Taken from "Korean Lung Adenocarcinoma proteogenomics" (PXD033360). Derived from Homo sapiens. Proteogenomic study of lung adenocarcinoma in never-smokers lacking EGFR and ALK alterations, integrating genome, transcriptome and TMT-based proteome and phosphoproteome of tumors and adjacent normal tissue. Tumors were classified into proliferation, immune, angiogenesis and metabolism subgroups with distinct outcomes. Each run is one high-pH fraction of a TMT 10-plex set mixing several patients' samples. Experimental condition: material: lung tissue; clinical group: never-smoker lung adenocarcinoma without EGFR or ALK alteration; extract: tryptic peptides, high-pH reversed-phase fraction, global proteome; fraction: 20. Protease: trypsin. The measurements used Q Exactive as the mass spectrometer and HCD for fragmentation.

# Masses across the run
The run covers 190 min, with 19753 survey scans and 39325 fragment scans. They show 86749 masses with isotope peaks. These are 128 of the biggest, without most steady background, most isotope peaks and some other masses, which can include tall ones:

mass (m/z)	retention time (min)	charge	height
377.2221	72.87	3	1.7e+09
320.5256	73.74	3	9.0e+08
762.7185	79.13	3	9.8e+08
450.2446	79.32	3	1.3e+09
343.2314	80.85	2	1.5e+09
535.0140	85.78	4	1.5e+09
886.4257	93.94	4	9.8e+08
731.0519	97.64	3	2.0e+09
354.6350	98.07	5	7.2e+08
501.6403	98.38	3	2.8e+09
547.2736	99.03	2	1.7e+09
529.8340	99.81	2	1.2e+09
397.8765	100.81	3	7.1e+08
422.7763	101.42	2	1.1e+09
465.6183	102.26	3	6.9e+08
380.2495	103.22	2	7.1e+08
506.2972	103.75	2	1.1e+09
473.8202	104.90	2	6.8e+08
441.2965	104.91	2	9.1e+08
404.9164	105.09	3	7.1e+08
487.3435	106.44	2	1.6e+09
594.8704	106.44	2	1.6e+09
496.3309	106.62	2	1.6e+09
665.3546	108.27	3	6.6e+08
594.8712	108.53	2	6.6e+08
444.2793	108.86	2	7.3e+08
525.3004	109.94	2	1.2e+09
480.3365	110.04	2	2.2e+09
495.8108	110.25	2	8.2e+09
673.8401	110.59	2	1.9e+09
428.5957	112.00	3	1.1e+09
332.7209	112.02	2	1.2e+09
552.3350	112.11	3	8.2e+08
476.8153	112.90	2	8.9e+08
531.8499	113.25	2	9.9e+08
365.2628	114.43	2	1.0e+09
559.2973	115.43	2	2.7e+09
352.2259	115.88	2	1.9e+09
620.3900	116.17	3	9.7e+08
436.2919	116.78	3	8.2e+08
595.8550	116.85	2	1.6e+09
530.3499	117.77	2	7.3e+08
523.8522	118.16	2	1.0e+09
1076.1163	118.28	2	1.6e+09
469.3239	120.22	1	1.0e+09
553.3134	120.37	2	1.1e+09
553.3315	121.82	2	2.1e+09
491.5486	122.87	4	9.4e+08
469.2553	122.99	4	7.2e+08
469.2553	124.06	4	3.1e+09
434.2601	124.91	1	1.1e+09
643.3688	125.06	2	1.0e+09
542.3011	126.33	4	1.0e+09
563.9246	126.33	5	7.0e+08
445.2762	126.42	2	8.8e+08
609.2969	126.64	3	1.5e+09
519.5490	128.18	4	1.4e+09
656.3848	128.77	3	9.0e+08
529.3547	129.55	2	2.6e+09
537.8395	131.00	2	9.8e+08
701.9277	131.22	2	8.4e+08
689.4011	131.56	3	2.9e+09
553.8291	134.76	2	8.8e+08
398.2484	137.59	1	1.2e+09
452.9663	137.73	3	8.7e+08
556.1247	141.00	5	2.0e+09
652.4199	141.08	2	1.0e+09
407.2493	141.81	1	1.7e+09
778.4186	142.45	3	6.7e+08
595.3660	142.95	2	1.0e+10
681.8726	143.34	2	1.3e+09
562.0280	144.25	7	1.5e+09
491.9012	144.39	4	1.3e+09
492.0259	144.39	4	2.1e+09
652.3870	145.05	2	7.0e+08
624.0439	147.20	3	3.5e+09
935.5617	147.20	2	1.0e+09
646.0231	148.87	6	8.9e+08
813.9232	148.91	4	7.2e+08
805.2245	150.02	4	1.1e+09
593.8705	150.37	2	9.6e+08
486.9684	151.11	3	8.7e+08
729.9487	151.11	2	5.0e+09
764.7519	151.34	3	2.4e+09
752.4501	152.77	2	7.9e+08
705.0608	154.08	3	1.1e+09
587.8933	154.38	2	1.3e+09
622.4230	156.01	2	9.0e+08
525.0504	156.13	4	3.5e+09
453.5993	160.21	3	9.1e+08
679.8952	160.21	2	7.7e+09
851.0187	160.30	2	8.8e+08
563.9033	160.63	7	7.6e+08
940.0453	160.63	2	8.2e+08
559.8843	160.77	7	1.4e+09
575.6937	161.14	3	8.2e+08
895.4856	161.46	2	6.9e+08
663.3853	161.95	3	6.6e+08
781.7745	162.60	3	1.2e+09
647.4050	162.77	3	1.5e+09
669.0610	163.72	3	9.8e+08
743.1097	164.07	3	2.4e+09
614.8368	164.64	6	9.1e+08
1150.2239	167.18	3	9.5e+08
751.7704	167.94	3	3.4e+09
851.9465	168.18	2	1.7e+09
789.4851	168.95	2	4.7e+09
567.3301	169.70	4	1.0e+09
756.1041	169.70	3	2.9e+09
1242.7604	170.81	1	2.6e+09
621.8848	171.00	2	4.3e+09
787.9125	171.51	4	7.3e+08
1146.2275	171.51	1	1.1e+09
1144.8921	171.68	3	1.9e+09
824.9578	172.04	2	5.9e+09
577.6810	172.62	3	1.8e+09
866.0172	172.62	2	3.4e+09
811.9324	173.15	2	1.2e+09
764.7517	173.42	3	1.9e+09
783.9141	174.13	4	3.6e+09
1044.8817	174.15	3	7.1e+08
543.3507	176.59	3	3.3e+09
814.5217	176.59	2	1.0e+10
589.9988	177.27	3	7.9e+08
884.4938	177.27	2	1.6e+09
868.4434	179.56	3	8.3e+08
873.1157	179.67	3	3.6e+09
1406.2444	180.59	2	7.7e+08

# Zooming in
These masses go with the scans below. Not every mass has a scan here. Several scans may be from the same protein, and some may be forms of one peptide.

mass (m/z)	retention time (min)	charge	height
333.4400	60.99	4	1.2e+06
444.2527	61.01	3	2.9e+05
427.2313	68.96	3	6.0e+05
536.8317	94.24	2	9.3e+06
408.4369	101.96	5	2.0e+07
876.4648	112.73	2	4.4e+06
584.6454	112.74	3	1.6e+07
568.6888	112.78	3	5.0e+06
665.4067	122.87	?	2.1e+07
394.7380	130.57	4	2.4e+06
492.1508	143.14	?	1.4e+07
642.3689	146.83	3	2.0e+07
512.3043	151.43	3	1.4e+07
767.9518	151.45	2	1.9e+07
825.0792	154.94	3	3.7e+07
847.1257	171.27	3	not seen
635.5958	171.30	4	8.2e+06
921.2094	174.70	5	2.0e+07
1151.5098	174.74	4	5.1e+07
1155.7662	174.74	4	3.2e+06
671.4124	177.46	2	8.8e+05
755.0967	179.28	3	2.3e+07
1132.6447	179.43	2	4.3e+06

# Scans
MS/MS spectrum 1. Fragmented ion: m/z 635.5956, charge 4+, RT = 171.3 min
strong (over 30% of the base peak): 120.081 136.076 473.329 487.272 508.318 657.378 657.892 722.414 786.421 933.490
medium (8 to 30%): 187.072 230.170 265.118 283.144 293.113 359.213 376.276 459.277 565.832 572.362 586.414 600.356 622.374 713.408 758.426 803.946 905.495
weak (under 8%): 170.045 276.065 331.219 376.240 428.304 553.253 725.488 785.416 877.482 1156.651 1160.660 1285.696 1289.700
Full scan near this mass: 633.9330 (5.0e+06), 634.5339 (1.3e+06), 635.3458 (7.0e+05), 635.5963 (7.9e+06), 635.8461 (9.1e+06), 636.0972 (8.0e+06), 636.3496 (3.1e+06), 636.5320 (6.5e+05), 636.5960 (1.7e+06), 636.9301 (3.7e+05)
Peptide candidates:
* (tmt)-EQLGEFYEALDC(cam)LRIPK(tmt) (confident)
Annotation: 120.081 is immonium F | 136.076 is immonium Y | 187.072 is int(GE) | 230.170 is whole tag | 265.118 is int(YE-CO) | 276.065 is int(DC(cam)) | 293.113 is int(YE) | 331.219 is a1 | 359.213 is b1 | 376.276 is y1 | 428.304 is y5²⁺ | 459.277 is a2 | 473.329 is y2 | 487.272 is b2 | 508.318 is y6²⁺ | 565.832 is y7²⁺ | 572.362 is a3 | 586.414 is y3 | 600.356 is b3 | 622.374 is y8²⁺ | 657.378 is b4 | 657.892 is y9²⁺ | 713.408 is y10-H2O²⁺ | 722.414 is y10²⁺ | 725.488 is y4-NH3 | 758.426 is a5 | 786.421 is b5 | 803.946 is y11²⁺ | 877.482 is y12²⁺ | 905.495 is a6 | 933.490 is b6

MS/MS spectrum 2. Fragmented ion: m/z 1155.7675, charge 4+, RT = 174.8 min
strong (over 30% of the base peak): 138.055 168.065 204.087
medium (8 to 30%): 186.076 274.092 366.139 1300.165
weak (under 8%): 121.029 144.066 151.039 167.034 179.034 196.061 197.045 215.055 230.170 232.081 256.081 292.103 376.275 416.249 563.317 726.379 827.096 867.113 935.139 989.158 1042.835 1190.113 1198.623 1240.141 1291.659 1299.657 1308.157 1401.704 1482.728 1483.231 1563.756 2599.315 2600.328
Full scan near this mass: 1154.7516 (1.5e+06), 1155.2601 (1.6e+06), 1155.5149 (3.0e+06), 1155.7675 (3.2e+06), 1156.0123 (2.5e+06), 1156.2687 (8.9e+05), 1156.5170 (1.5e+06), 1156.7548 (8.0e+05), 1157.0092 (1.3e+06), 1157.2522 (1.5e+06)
Peptide candidates:
* (tmt)-WFYIASAFRNEEYNK(tmt) plus an N-glycan near 2223 Da; its composition is open, taking the precursor as the M+1 isotope peak (probable)
Annotation: 138.055 is ox HexNAc fragment | 144.066 is ox HexNAc fragment | 168.065 is ox HexNAc-2H2O | 186.076 is ox HexNAc-H2O | 204.087 is ox HexNAc | 230.170 is whole tag | 366.139 is ox HexHexNAc | 376.275 is y1 | 416.249 is b1 | 563.317 is b2 | 726.379 is b3 | 867.113 is Y1³⁺ | 1042.835 is Y4³⁺ | 1198.623 is Y0²⁺ | 1300.165 is Y1²⁺ | 1401.704 is Y2²⁺ | 1482.728 is Y3²⁺ | 1483.231 is Y3²⁺ iso1 | 1563.756 is Y4²⁺ | 2599.315 is Y1 | 2600.328 is Y1 iso1

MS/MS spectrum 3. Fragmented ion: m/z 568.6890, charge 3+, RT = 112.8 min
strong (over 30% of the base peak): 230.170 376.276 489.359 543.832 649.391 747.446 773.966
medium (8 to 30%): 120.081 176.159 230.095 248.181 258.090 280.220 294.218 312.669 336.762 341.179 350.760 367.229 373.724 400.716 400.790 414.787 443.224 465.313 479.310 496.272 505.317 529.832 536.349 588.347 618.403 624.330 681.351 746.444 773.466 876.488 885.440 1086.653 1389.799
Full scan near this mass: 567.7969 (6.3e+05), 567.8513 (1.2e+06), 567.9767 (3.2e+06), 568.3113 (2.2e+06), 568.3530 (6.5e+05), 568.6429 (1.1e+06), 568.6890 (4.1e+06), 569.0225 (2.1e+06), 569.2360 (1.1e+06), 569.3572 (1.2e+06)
Peptide candidates:
* (tmt)-K(tmt)LQEEIEK(tmt) (probable)
* (tmt)-K(tmt)IQEELEK(tmt) (unlikely)
* (tmt)-K(tmt)IQEEIEK(tmt) (unlikely)
These differ only by I and L, which have the same mass.
Annotation for the leading candidate: 230.170 is whole tag | 294.218 is b1²⁺ | 350.760 is b2²⁺ | 376.276 is y1 | 414.787 is b3²⁺ | 479.310 is b4²⁺ | 505.317 is y2 | 543.832 is b5²⁺ | 618.403 is y3 | 747.446 is y4 | 876.488 is y5 | 1086.653 is b5

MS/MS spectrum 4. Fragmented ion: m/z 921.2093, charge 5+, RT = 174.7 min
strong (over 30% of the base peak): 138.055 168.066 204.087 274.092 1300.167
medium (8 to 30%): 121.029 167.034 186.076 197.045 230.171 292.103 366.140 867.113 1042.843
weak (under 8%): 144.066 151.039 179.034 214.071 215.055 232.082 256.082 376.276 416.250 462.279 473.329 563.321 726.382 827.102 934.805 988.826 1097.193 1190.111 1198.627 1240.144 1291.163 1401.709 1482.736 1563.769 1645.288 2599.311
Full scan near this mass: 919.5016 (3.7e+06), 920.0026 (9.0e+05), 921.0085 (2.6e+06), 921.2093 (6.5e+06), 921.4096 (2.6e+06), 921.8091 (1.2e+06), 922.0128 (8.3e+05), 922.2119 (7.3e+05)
Peptide candidates:
* (tmt)-WFYIASAFRNEEYN(HexNAc4Hex5NeuAc2)K(tmt) as its M+1 isotope (probable)
Annotation: 138.055 is ox HexNAc fragment | 144.066 is ox HexNAc fragment | 168.066 is ox HexNAc-2H2O | 186.076 is ox HexNAc-H2O | 204.087 is ox HexNAc | 230.171 is whole tag | 274.092 is ox NeuAc-H2O | 292.103 is ox NeuAc | 366.140 is ox HexHexNAc | 376.276 is y1 | 416.250 is b1 | 563.321 is b2 | 726.382 is b3 | 867.113 is Y1³⁺ | 934.805 is Y2³⁺ | 988.826 is Y3³⁺ | 1042.843 is Y4³⁺ | 1198.627 is Y0²⁺ | 1300.167 is Y1²⁺ | 1401.709 is Y2²⁺ | 1482.736 is Y3²⁺ | 1563.769 is Y4²⁺ | 2599.311 is Y1

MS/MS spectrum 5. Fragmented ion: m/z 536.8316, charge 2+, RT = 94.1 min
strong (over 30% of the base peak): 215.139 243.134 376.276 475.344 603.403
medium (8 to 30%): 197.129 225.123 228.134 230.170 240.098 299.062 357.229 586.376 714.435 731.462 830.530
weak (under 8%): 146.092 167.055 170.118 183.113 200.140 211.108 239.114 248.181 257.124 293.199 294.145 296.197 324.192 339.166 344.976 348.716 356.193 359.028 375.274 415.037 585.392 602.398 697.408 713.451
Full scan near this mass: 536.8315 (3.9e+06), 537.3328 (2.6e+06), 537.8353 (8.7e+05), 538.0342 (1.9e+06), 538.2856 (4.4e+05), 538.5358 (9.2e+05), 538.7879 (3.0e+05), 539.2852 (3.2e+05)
Peptide candidates:
* EIVQQVK(tmt) (confident)
Annotation: 200.140 is int(VQ-CO) | 215.139 is a2 | 225.123 is b2-H2O | 228.134 is int(VQ) | 230.170 is whole tag | 243.134 is b2 | 257.124 is int(QQ) | 324.192 is b3-H2O | 356.193 is int(VQQ) | 376.276 is y1 | 475.344 is y2 | 585.392 is y3-H2O | 586.376 is y3-NH3 | 603.403 is y3 | 713.451 is y4-H2O | 714.435 is y4-NH3 | 731.462 is y4 | 830.530 is y5

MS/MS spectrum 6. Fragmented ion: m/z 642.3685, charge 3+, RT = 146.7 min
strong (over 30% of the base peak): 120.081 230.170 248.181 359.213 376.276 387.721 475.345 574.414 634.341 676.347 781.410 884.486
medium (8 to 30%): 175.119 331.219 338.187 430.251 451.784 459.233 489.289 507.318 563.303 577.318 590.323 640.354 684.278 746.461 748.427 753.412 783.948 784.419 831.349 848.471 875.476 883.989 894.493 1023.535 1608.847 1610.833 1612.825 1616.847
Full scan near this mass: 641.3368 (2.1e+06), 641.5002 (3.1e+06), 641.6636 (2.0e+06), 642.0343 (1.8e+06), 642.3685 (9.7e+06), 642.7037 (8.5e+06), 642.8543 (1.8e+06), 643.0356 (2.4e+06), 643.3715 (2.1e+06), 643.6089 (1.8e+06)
Peptide candidates:
* (tmt)-EAFGFIERGDVVK(tmt) (confident)
Annotation: 120.081 is immonium F | 230.170 is whole tag | 331.219 is a1 | 359.213 is b1 | 376.276 is y1 | 430.251 is b2 | 451.784 is y6²⁺ | 475.345 is y2 | 574.414 is y3 | 577.318 is b3 | 590.323 is b8²⁺ | 634.341 is b4 | 676.347 is b10²⁺ | 746.461 is y5 | 748.427 is y11²⁺ | 753.412 is a5 | 781.410 is b5 | 783.948 is y12²⁺ | 894.493 is b6 | 1023.535 is b7

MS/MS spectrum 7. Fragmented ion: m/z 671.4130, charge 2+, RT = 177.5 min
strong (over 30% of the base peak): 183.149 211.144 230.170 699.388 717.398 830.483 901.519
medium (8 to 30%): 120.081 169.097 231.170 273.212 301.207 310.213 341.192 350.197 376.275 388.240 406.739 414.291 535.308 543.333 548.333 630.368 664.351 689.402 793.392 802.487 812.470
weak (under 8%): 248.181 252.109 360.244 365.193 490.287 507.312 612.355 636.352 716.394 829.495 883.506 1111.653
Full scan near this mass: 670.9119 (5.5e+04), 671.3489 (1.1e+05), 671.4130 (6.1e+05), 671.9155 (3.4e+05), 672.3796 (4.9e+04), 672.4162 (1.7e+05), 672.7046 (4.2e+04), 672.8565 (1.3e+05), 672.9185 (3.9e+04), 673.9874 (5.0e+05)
Peptide candidates:
* (tmt)-ALESSIAPIVI (confident)
Annotation: 169.097 is int(AP) | 183.149 is int(PI-CO) | 211.144 is int(PI) | 230.170 is whole tag | 231.170 is y2 | 273.212 is a1 | 301.207 is b1 | 310.213 is int(PIV) | 414.291 is b2 | 543.333 is b3 | 612.355 is b4-H2O | 630.368 is b4 | 689.402 is a5 | 699.388 is b5-H2O | 717.398 is b5 | 802.487 is a6 | 812.470 is b6-H2O | 830.483 is b6 | 883.506 is b7-H2O | 901.519 is b7 | 1111.653 is b9

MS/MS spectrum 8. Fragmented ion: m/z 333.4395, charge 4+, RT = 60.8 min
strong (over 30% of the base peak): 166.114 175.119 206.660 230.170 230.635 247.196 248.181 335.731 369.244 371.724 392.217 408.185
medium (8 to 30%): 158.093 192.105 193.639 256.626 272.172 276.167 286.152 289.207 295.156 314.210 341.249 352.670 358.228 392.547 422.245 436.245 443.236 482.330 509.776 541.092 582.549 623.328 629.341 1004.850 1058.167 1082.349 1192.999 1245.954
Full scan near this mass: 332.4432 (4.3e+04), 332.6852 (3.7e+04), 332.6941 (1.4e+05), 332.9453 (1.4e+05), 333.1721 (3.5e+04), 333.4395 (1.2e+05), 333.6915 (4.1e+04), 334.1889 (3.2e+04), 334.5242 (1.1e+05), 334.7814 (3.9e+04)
Peptide candidates:
* (tmt)-RLQDEERR (confident)
Annotation: 158.093 is y1-NH3 | 166.114 is y2²⁺ | 175.119 is y1 | 193.639 is b1²⁺ | 230.170 is whole tag | 230.635 is y3²⁺ | 286.152 is y4-H2O²⁺ | 295.156 is y4²⁺ | 314.210 is b3²⁺ | 352.670 is y5²⁺ | 371.724 is b4²⁺ | 408.185 is y6-NH3²⁺ | 436.245 is b5²⁺ | 443.236 is y3-NH3 | 482.330 is b2-NH3

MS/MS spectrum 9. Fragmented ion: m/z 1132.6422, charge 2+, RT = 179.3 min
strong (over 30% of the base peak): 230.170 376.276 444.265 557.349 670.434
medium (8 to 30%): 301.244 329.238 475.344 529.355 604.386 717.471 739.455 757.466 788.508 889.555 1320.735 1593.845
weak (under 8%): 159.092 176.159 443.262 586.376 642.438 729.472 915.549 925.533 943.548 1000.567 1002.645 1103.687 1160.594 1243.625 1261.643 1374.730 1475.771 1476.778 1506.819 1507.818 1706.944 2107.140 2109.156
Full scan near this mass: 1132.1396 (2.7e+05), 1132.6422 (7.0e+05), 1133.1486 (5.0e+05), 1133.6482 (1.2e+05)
Peptide candidates:
* (tmt)-VDIISWGC(cam)TITALEVK(tmt) as its M+1 isotope (confident)
Annotation: 159.092 is immonium W | 230.170 is whole tag | 301.244 is a1 | 329.238 is b1 | 376.276 is y1 | 444.265 is b2 | 475.344 is y2 | 529.355 is a3 | 557.349 is b3 | 586.376 is y3-H2O | 604.386 is y3 | 642.438 is a4 | 670.434 is b4 | 717.471 is y4 | 729.472 is a5 | 739.455 is b5-H2O | 757.466 is b5 | 788.508 is y5 | 889.555 is y6 | 915.549 is a6 | 925.533 is b6-H2O | 943.548 is b6 | 1000.567 is b7 | 1002.645 is y7 | 1103.687 is y8 | 1160.594 is b8 | 1243.625 is b9-H2O | 1261.643 is b9 | 1320.735 is y10 | 1374.730 is b10 | 1475.771 is b11 | 1476.778 is b11 iso1 | 1506.819 is y11 | 1507.818 is y11 iso1 | 1593.845 is y12 | 1706.944 is y13

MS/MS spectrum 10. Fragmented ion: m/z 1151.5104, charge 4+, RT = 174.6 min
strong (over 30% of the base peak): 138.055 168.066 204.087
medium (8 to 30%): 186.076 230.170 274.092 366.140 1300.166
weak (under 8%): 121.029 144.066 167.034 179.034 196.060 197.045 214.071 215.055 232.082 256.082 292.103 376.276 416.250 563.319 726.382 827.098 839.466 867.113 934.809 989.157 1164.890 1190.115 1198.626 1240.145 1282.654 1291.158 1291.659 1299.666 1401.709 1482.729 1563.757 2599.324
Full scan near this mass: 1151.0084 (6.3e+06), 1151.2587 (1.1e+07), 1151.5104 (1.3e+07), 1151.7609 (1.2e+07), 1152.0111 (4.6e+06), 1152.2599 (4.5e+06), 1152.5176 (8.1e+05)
Peptide candidates:
* (tmt)-WFYIASAFRNEEYN(HexNAc4Hex5NeuAc2)K(tmt) as its M+2 isotope (probable)
Annotation: 138.055 is ox HexNAc fragment | 144.066 is ox HexNAc fragment | 168.066 is ox HexNAc-2H2O | 186.076 is ox HexNAc-H2O | 204.087 is ox HexNAc | 230.170 is whole tag | 274.092 is ox NeuAc-H2O | 292.103 is ox NeuAc | 366.140 is ox HexHexNAc | 376.276 is y1 | 416.250 is b1 | 563.319 is b2 | 726.382 is b3 | 839.466 is b4 | 867.113 is Y1³⁺ | 934.809 is Y2³⁺ | 1198.626 is Y0²⁺ | 1300.166 is Y1²⁺ | 1401.709 is Y2²⁺ | 1482.729 is Y3²⁺ | 1563.757 is Y4²⁺ | 2599.324 is Y1

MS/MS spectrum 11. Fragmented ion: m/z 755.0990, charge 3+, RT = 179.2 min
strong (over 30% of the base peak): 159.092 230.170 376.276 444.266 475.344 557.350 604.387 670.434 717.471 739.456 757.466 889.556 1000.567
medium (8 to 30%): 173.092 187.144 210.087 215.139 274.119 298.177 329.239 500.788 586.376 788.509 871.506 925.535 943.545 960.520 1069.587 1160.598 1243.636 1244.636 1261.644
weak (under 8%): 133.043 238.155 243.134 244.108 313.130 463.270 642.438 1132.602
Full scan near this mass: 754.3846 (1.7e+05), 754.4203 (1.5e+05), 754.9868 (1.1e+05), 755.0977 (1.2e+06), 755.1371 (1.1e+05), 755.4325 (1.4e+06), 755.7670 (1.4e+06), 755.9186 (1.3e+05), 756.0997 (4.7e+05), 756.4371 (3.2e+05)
Peptide candidates:
* (tmt)-VDIISWGC(cam)TITALEVK(tmt) (confident)
Annotation: 133.043 is immonium C(cam) | 159.092 is immonium W | 173.092 is int(TA) | 187.144 is int(TI-CO) | 215.139 is int(TI) | 230.170 is whole tag | 243.134 is int(LE) | 244.108 is int(WG) | 274.119 is int(SW) | 329.239 is b1 | 376.276 is y1 | 444.266 is b2 | 475.344 is y2 | 557.350 is b3 | 586.376 is y3-H2O | 604.387 is y3 | 642.438 is a4 | 670.434 is b4 | 717.471 is y4 | 739.456 is b5-H2O | 757.466 is b5 | 788.509 is y5 | 889.556 is y6 | 925.535 is b6-H2O | 943.545 is b6 | 1000.567 is b7 | 1132.602 is a8 | 1160.598 is b8 | 1243.636 is b9-H2O | 1244.636 is b9-H2O iso1 | 1261.644 is b9

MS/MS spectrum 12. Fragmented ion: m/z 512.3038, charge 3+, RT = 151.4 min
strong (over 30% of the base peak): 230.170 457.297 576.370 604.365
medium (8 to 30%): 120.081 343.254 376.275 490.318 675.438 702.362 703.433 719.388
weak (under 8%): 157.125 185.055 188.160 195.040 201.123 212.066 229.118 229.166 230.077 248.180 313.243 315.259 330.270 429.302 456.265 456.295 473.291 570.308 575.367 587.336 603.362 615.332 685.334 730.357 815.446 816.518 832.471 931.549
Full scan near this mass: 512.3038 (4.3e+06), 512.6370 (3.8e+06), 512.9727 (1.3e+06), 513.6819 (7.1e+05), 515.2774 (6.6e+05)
Peptide candidates:
* (tmt)-INFVIDNNK(tmt) (confident)
Annotation: 120.081 is immonium F | 201.123 is int(ID-CO) | 229.118 is int(ID) | 230.077 is int(DN) | 230.170 is whole tag | 315.259 is a1 | 343.254 is b1 | 376.275 is y1 | 429.302 is a2 | 457.297 is b2 | 473.291 is y2-NH3 | 490.318 is y2 | 576.370 is a3 | 587.336 is b3-NH3 | 604.365 is b3 | 675.438 is a4 | 702.362 is y4-NH3 | 703.433 is b4 | 719.388 is y4 | 815.446 is y5-NH3 | 816.518 is b5 | 832.471 is y5 | 931.549 is b6

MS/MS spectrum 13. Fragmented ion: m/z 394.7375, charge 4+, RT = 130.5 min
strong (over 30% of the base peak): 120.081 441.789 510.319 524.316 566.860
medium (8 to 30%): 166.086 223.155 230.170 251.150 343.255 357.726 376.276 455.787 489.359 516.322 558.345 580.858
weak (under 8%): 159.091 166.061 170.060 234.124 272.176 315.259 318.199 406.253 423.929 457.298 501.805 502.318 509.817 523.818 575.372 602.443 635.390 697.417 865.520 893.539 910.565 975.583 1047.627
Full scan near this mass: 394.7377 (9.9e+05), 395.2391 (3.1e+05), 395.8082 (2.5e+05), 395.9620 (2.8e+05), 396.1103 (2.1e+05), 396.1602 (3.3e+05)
Peptide candidates:
* (tmt)-LNTRPVHLHLF (confident)
Annotation: 120.081 is immonium F | 166.086 is y1 | 223.155 is int(HL-CO) | 230.170 is whole tag | 251.150 is int(HL) | 315.259 is a1 | 343.255 is b1 | 357.726 is b4²⁺ | 406.253 is b5²⁺ | 455.787 is b6²⁺ | 457.298 is b2 | 524.316 is b7²⁺ | 558.345 is b3 | 580.858 is b8²⁺ | 697.417 is b4-NH3 | 893.539 is b6-NH3 | 910.565 is b6 | 1047.627 is b7

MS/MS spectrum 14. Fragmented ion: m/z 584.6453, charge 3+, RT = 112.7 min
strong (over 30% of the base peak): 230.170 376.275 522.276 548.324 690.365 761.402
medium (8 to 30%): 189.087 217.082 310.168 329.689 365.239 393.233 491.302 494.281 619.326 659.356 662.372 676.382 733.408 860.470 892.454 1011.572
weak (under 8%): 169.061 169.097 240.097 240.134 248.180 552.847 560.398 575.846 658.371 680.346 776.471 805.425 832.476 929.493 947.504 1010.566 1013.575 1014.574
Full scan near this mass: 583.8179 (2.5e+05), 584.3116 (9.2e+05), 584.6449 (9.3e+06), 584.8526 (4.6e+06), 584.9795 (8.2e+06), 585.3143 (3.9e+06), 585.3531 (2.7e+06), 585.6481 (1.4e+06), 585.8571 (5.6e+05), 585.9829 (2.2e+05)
Peptide candidates:
* (tmt)-YEPAAVSEQGDK(tmt) (confident)
Annotation: 169.097 is int(PA) | 189.087 is int(SE-CO) | 217.082 is int(SE) | 230.170 is whole tag | 240.134 is int(PAA) | 329.689 is y4-H2O²⁺ | 365.239 is a1 | 376.275 is y1 | 393.233 is b1 | 491.302 is y2 | 494.281 is a2 | 522.276 is b2 | 548.324 is y3 | 619.326 is b3 | 658.371 is y4-H2O | 659.356 is y4-NH3 | 662.372 is a4 | 676.382 is y4 | 680.346 is y11²⁺ | 690.365 is b4 | 733.408 is a5 | 761.402 is b5 | 805.425 is y5 | 832.476 is a6 | 860.470 is b6 | 892.454 is y6 | 929.493 is b7-H2O | 947.504 is b7

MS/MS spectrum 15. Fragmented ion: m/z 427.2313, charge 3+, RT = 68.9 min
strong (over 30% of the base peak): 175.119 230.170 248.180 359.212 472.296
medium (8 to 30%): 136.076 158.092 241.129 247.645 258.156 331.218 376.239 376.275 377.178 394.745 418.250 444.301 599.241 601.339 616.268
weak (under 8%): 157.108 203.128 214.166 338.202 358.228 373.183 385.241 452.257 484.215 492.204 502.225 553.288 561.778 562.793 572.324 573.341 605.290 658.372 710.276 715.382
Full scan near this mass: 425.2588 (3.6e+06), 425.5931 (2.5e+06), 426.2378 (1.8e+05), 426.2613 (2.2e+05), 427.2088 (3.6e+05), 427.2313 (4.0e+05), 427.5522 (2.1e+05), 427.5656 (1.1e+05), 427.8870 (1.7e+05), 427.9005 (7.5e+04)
Peptide candidates:
* (tmt)-STTRLDSDR (probable)
Annotation: 157.108 is y1-H2O | 158.092 is y1-NH3 | 175.119 is y1 | 230.170 is whole tag | 338.202 is b4²⁺ | 377.178 is y3 | 394.745 is b5²⁺ | 418.250 is b2 | 452.257 is b6²⁺ | 492.204 is y4 | 553.288 is b8²⁺ | 605.290 is y5 | 658.372 is b4-NH3

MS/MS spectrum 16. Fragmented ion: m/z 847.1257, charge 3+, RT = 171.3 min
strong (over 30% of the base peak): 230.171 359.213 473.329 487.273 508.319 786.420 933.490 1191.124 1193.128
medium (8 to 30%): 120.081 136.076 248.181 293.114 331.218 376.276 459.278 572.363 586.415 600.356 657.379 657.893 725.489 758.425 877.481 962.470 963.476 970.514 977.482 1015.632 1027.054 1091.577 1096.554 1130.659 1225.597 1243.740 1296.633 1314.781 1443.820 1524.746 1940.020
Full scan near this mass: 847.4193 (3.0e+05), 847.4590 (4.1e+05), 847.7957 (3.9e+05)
Same neutral mass as scan 1, in a different charge state and at about the same time. Recurring here: scan 1's b5, b6, y1, y2, y3, y6²⁺, y9²⁺ and y12²⁺.
Peptide candidates:
* (tmt)-EQLGEFYEALDC(cam)LRIPK(tmt) (confident)
Annotation: 120.081 is immonium F | 136.076 is immonium Y | 230.171 is whole tag | 293.114 is int(YE) | 331.218 is a1 | 359.213 is b1 | 376.276 is y1 | 459.278 is a2 | 473.329 is y2 | 487.273 is b2 | 508.319 is y6²⁺ | 572.363 is a3 | 586.415 is y3 | 600.356 is b3 | 657.379 is b4 | 657.893 is y9²⁺ | 725.489 is y4-NH3 | 758.425 is a5 | 786.420 is b5 | 877.481 is y12²⁺ | 933.490 is b6 | 970.514 is y14²⁺ | 977.482 is b14²⁺ | 1015.632 is y6 | 1027.054 is y15²⁺ | 1096.554 is b7 | 1130.659 is y7 | 1225.597 is b8 | 1243.740 is y8 | 1296.633 is b9 | 1314.781 is y9 | 1443.820 is y10 | 1524.746 is b11 | 1940.020 is y14

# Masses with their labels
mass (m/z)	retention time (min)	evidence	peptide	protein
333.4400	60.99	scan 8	(tmt)-RLQDEERR	AFDN (or a close relative)
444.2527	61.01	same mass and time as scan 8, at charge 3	(tmt)-RLQDEERR	AFDN (or a close relative)
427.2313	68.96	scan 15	(tmt)-STTRLDSDR	AFDN
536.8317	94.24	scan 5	EIVQQVK(tmt)	IGF2BP2
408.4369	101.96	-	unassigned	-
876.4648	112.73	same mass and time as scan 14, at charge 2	(tmt)-YEPAAVSEQGDK(tmt)	ATP1A1
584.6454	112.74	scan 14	(tmt)-YEPAAVSEQGDK(tmt)	ATP1A1
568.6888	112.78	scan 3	(tmt)-K(tmt)LQEEIEK(tmt)	GCC2 (or a close relative)
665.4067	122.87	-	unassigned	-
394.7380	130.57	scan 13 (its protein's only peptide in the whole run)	(tmt)-LNTRPVHLHLF	ARHGEF5 (rests on one peptide)
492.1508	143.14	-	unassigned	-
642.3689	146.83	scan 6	(tmt)-EAFGFIERGDVVK(tmt)	CSDE1
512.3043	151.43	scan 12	(tmt)-INFVIDNNK(tmt)	CSDE1
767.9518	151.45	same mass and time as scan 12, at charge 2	(tmt)-INFVIDNNK(tmt)	CSDE1
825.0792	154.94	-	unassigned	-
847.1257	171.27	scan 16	(tmt)-EQLGEFYEALDC(cam)LRIPK(tmt)	ORM1
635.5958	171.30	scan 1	(tmt)-EQLGEFYEALDC(cam)LRIPK(tmt)	ORM1
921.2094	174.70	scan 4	(tmt)-WFYIASAFRNEEYN(HexNAc4Hex5NeuAc2)K(tmt) as its M+1 isotope	ORM1 (or a close relative)
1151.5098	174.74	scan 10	(tmt)-WFYIASAFRNEEYN(HexNAc4Hex5NeuAc2)K(tmt) as its M+2 isotope	ORM1 (or a close relative)
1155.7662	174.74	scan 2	(tmt)-WFYIASAFRNEEYNK(tmt), glycosylated (about 2223 Da of glycan, composition uncertain), taking the precursor as the M+1 isotope peak	ORM1 (or a close relative)
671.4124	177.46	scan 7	(tmt)-ALESSIAPIVI	RUVBL1
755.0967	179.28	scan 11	(tmt)-VDIISWGC(cam)TITALEVK(tmt)	GALM
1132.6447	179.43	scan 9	(tmt)-VDIISWGC(cam)TITALEVK(tmt) as its M+1 isotope	GALM

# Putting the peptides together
- Scans 1, 2, 4, 10 and 16: 2 peptides of Alpha-1-acid glycoprotein 1 (ORM1, P02763). These scans cover residues 43-57 and 154-170 of its 201 residues. 1 of the peptides could also come from a close relative.
- Scans 6 and 12: 2 peptides of Cold shock domain-containing protein E1 (CSDE1, O75534). These scans cover residues 158-166 and 195-207 of its 798 residues.
- Scans 8 and 15: 2 peptides of Afadin (AFDN, P55196). These scans cover residues 551-559 and 1604-1611 of its 1824 residues. 1 of the peptides could also come from a close relative.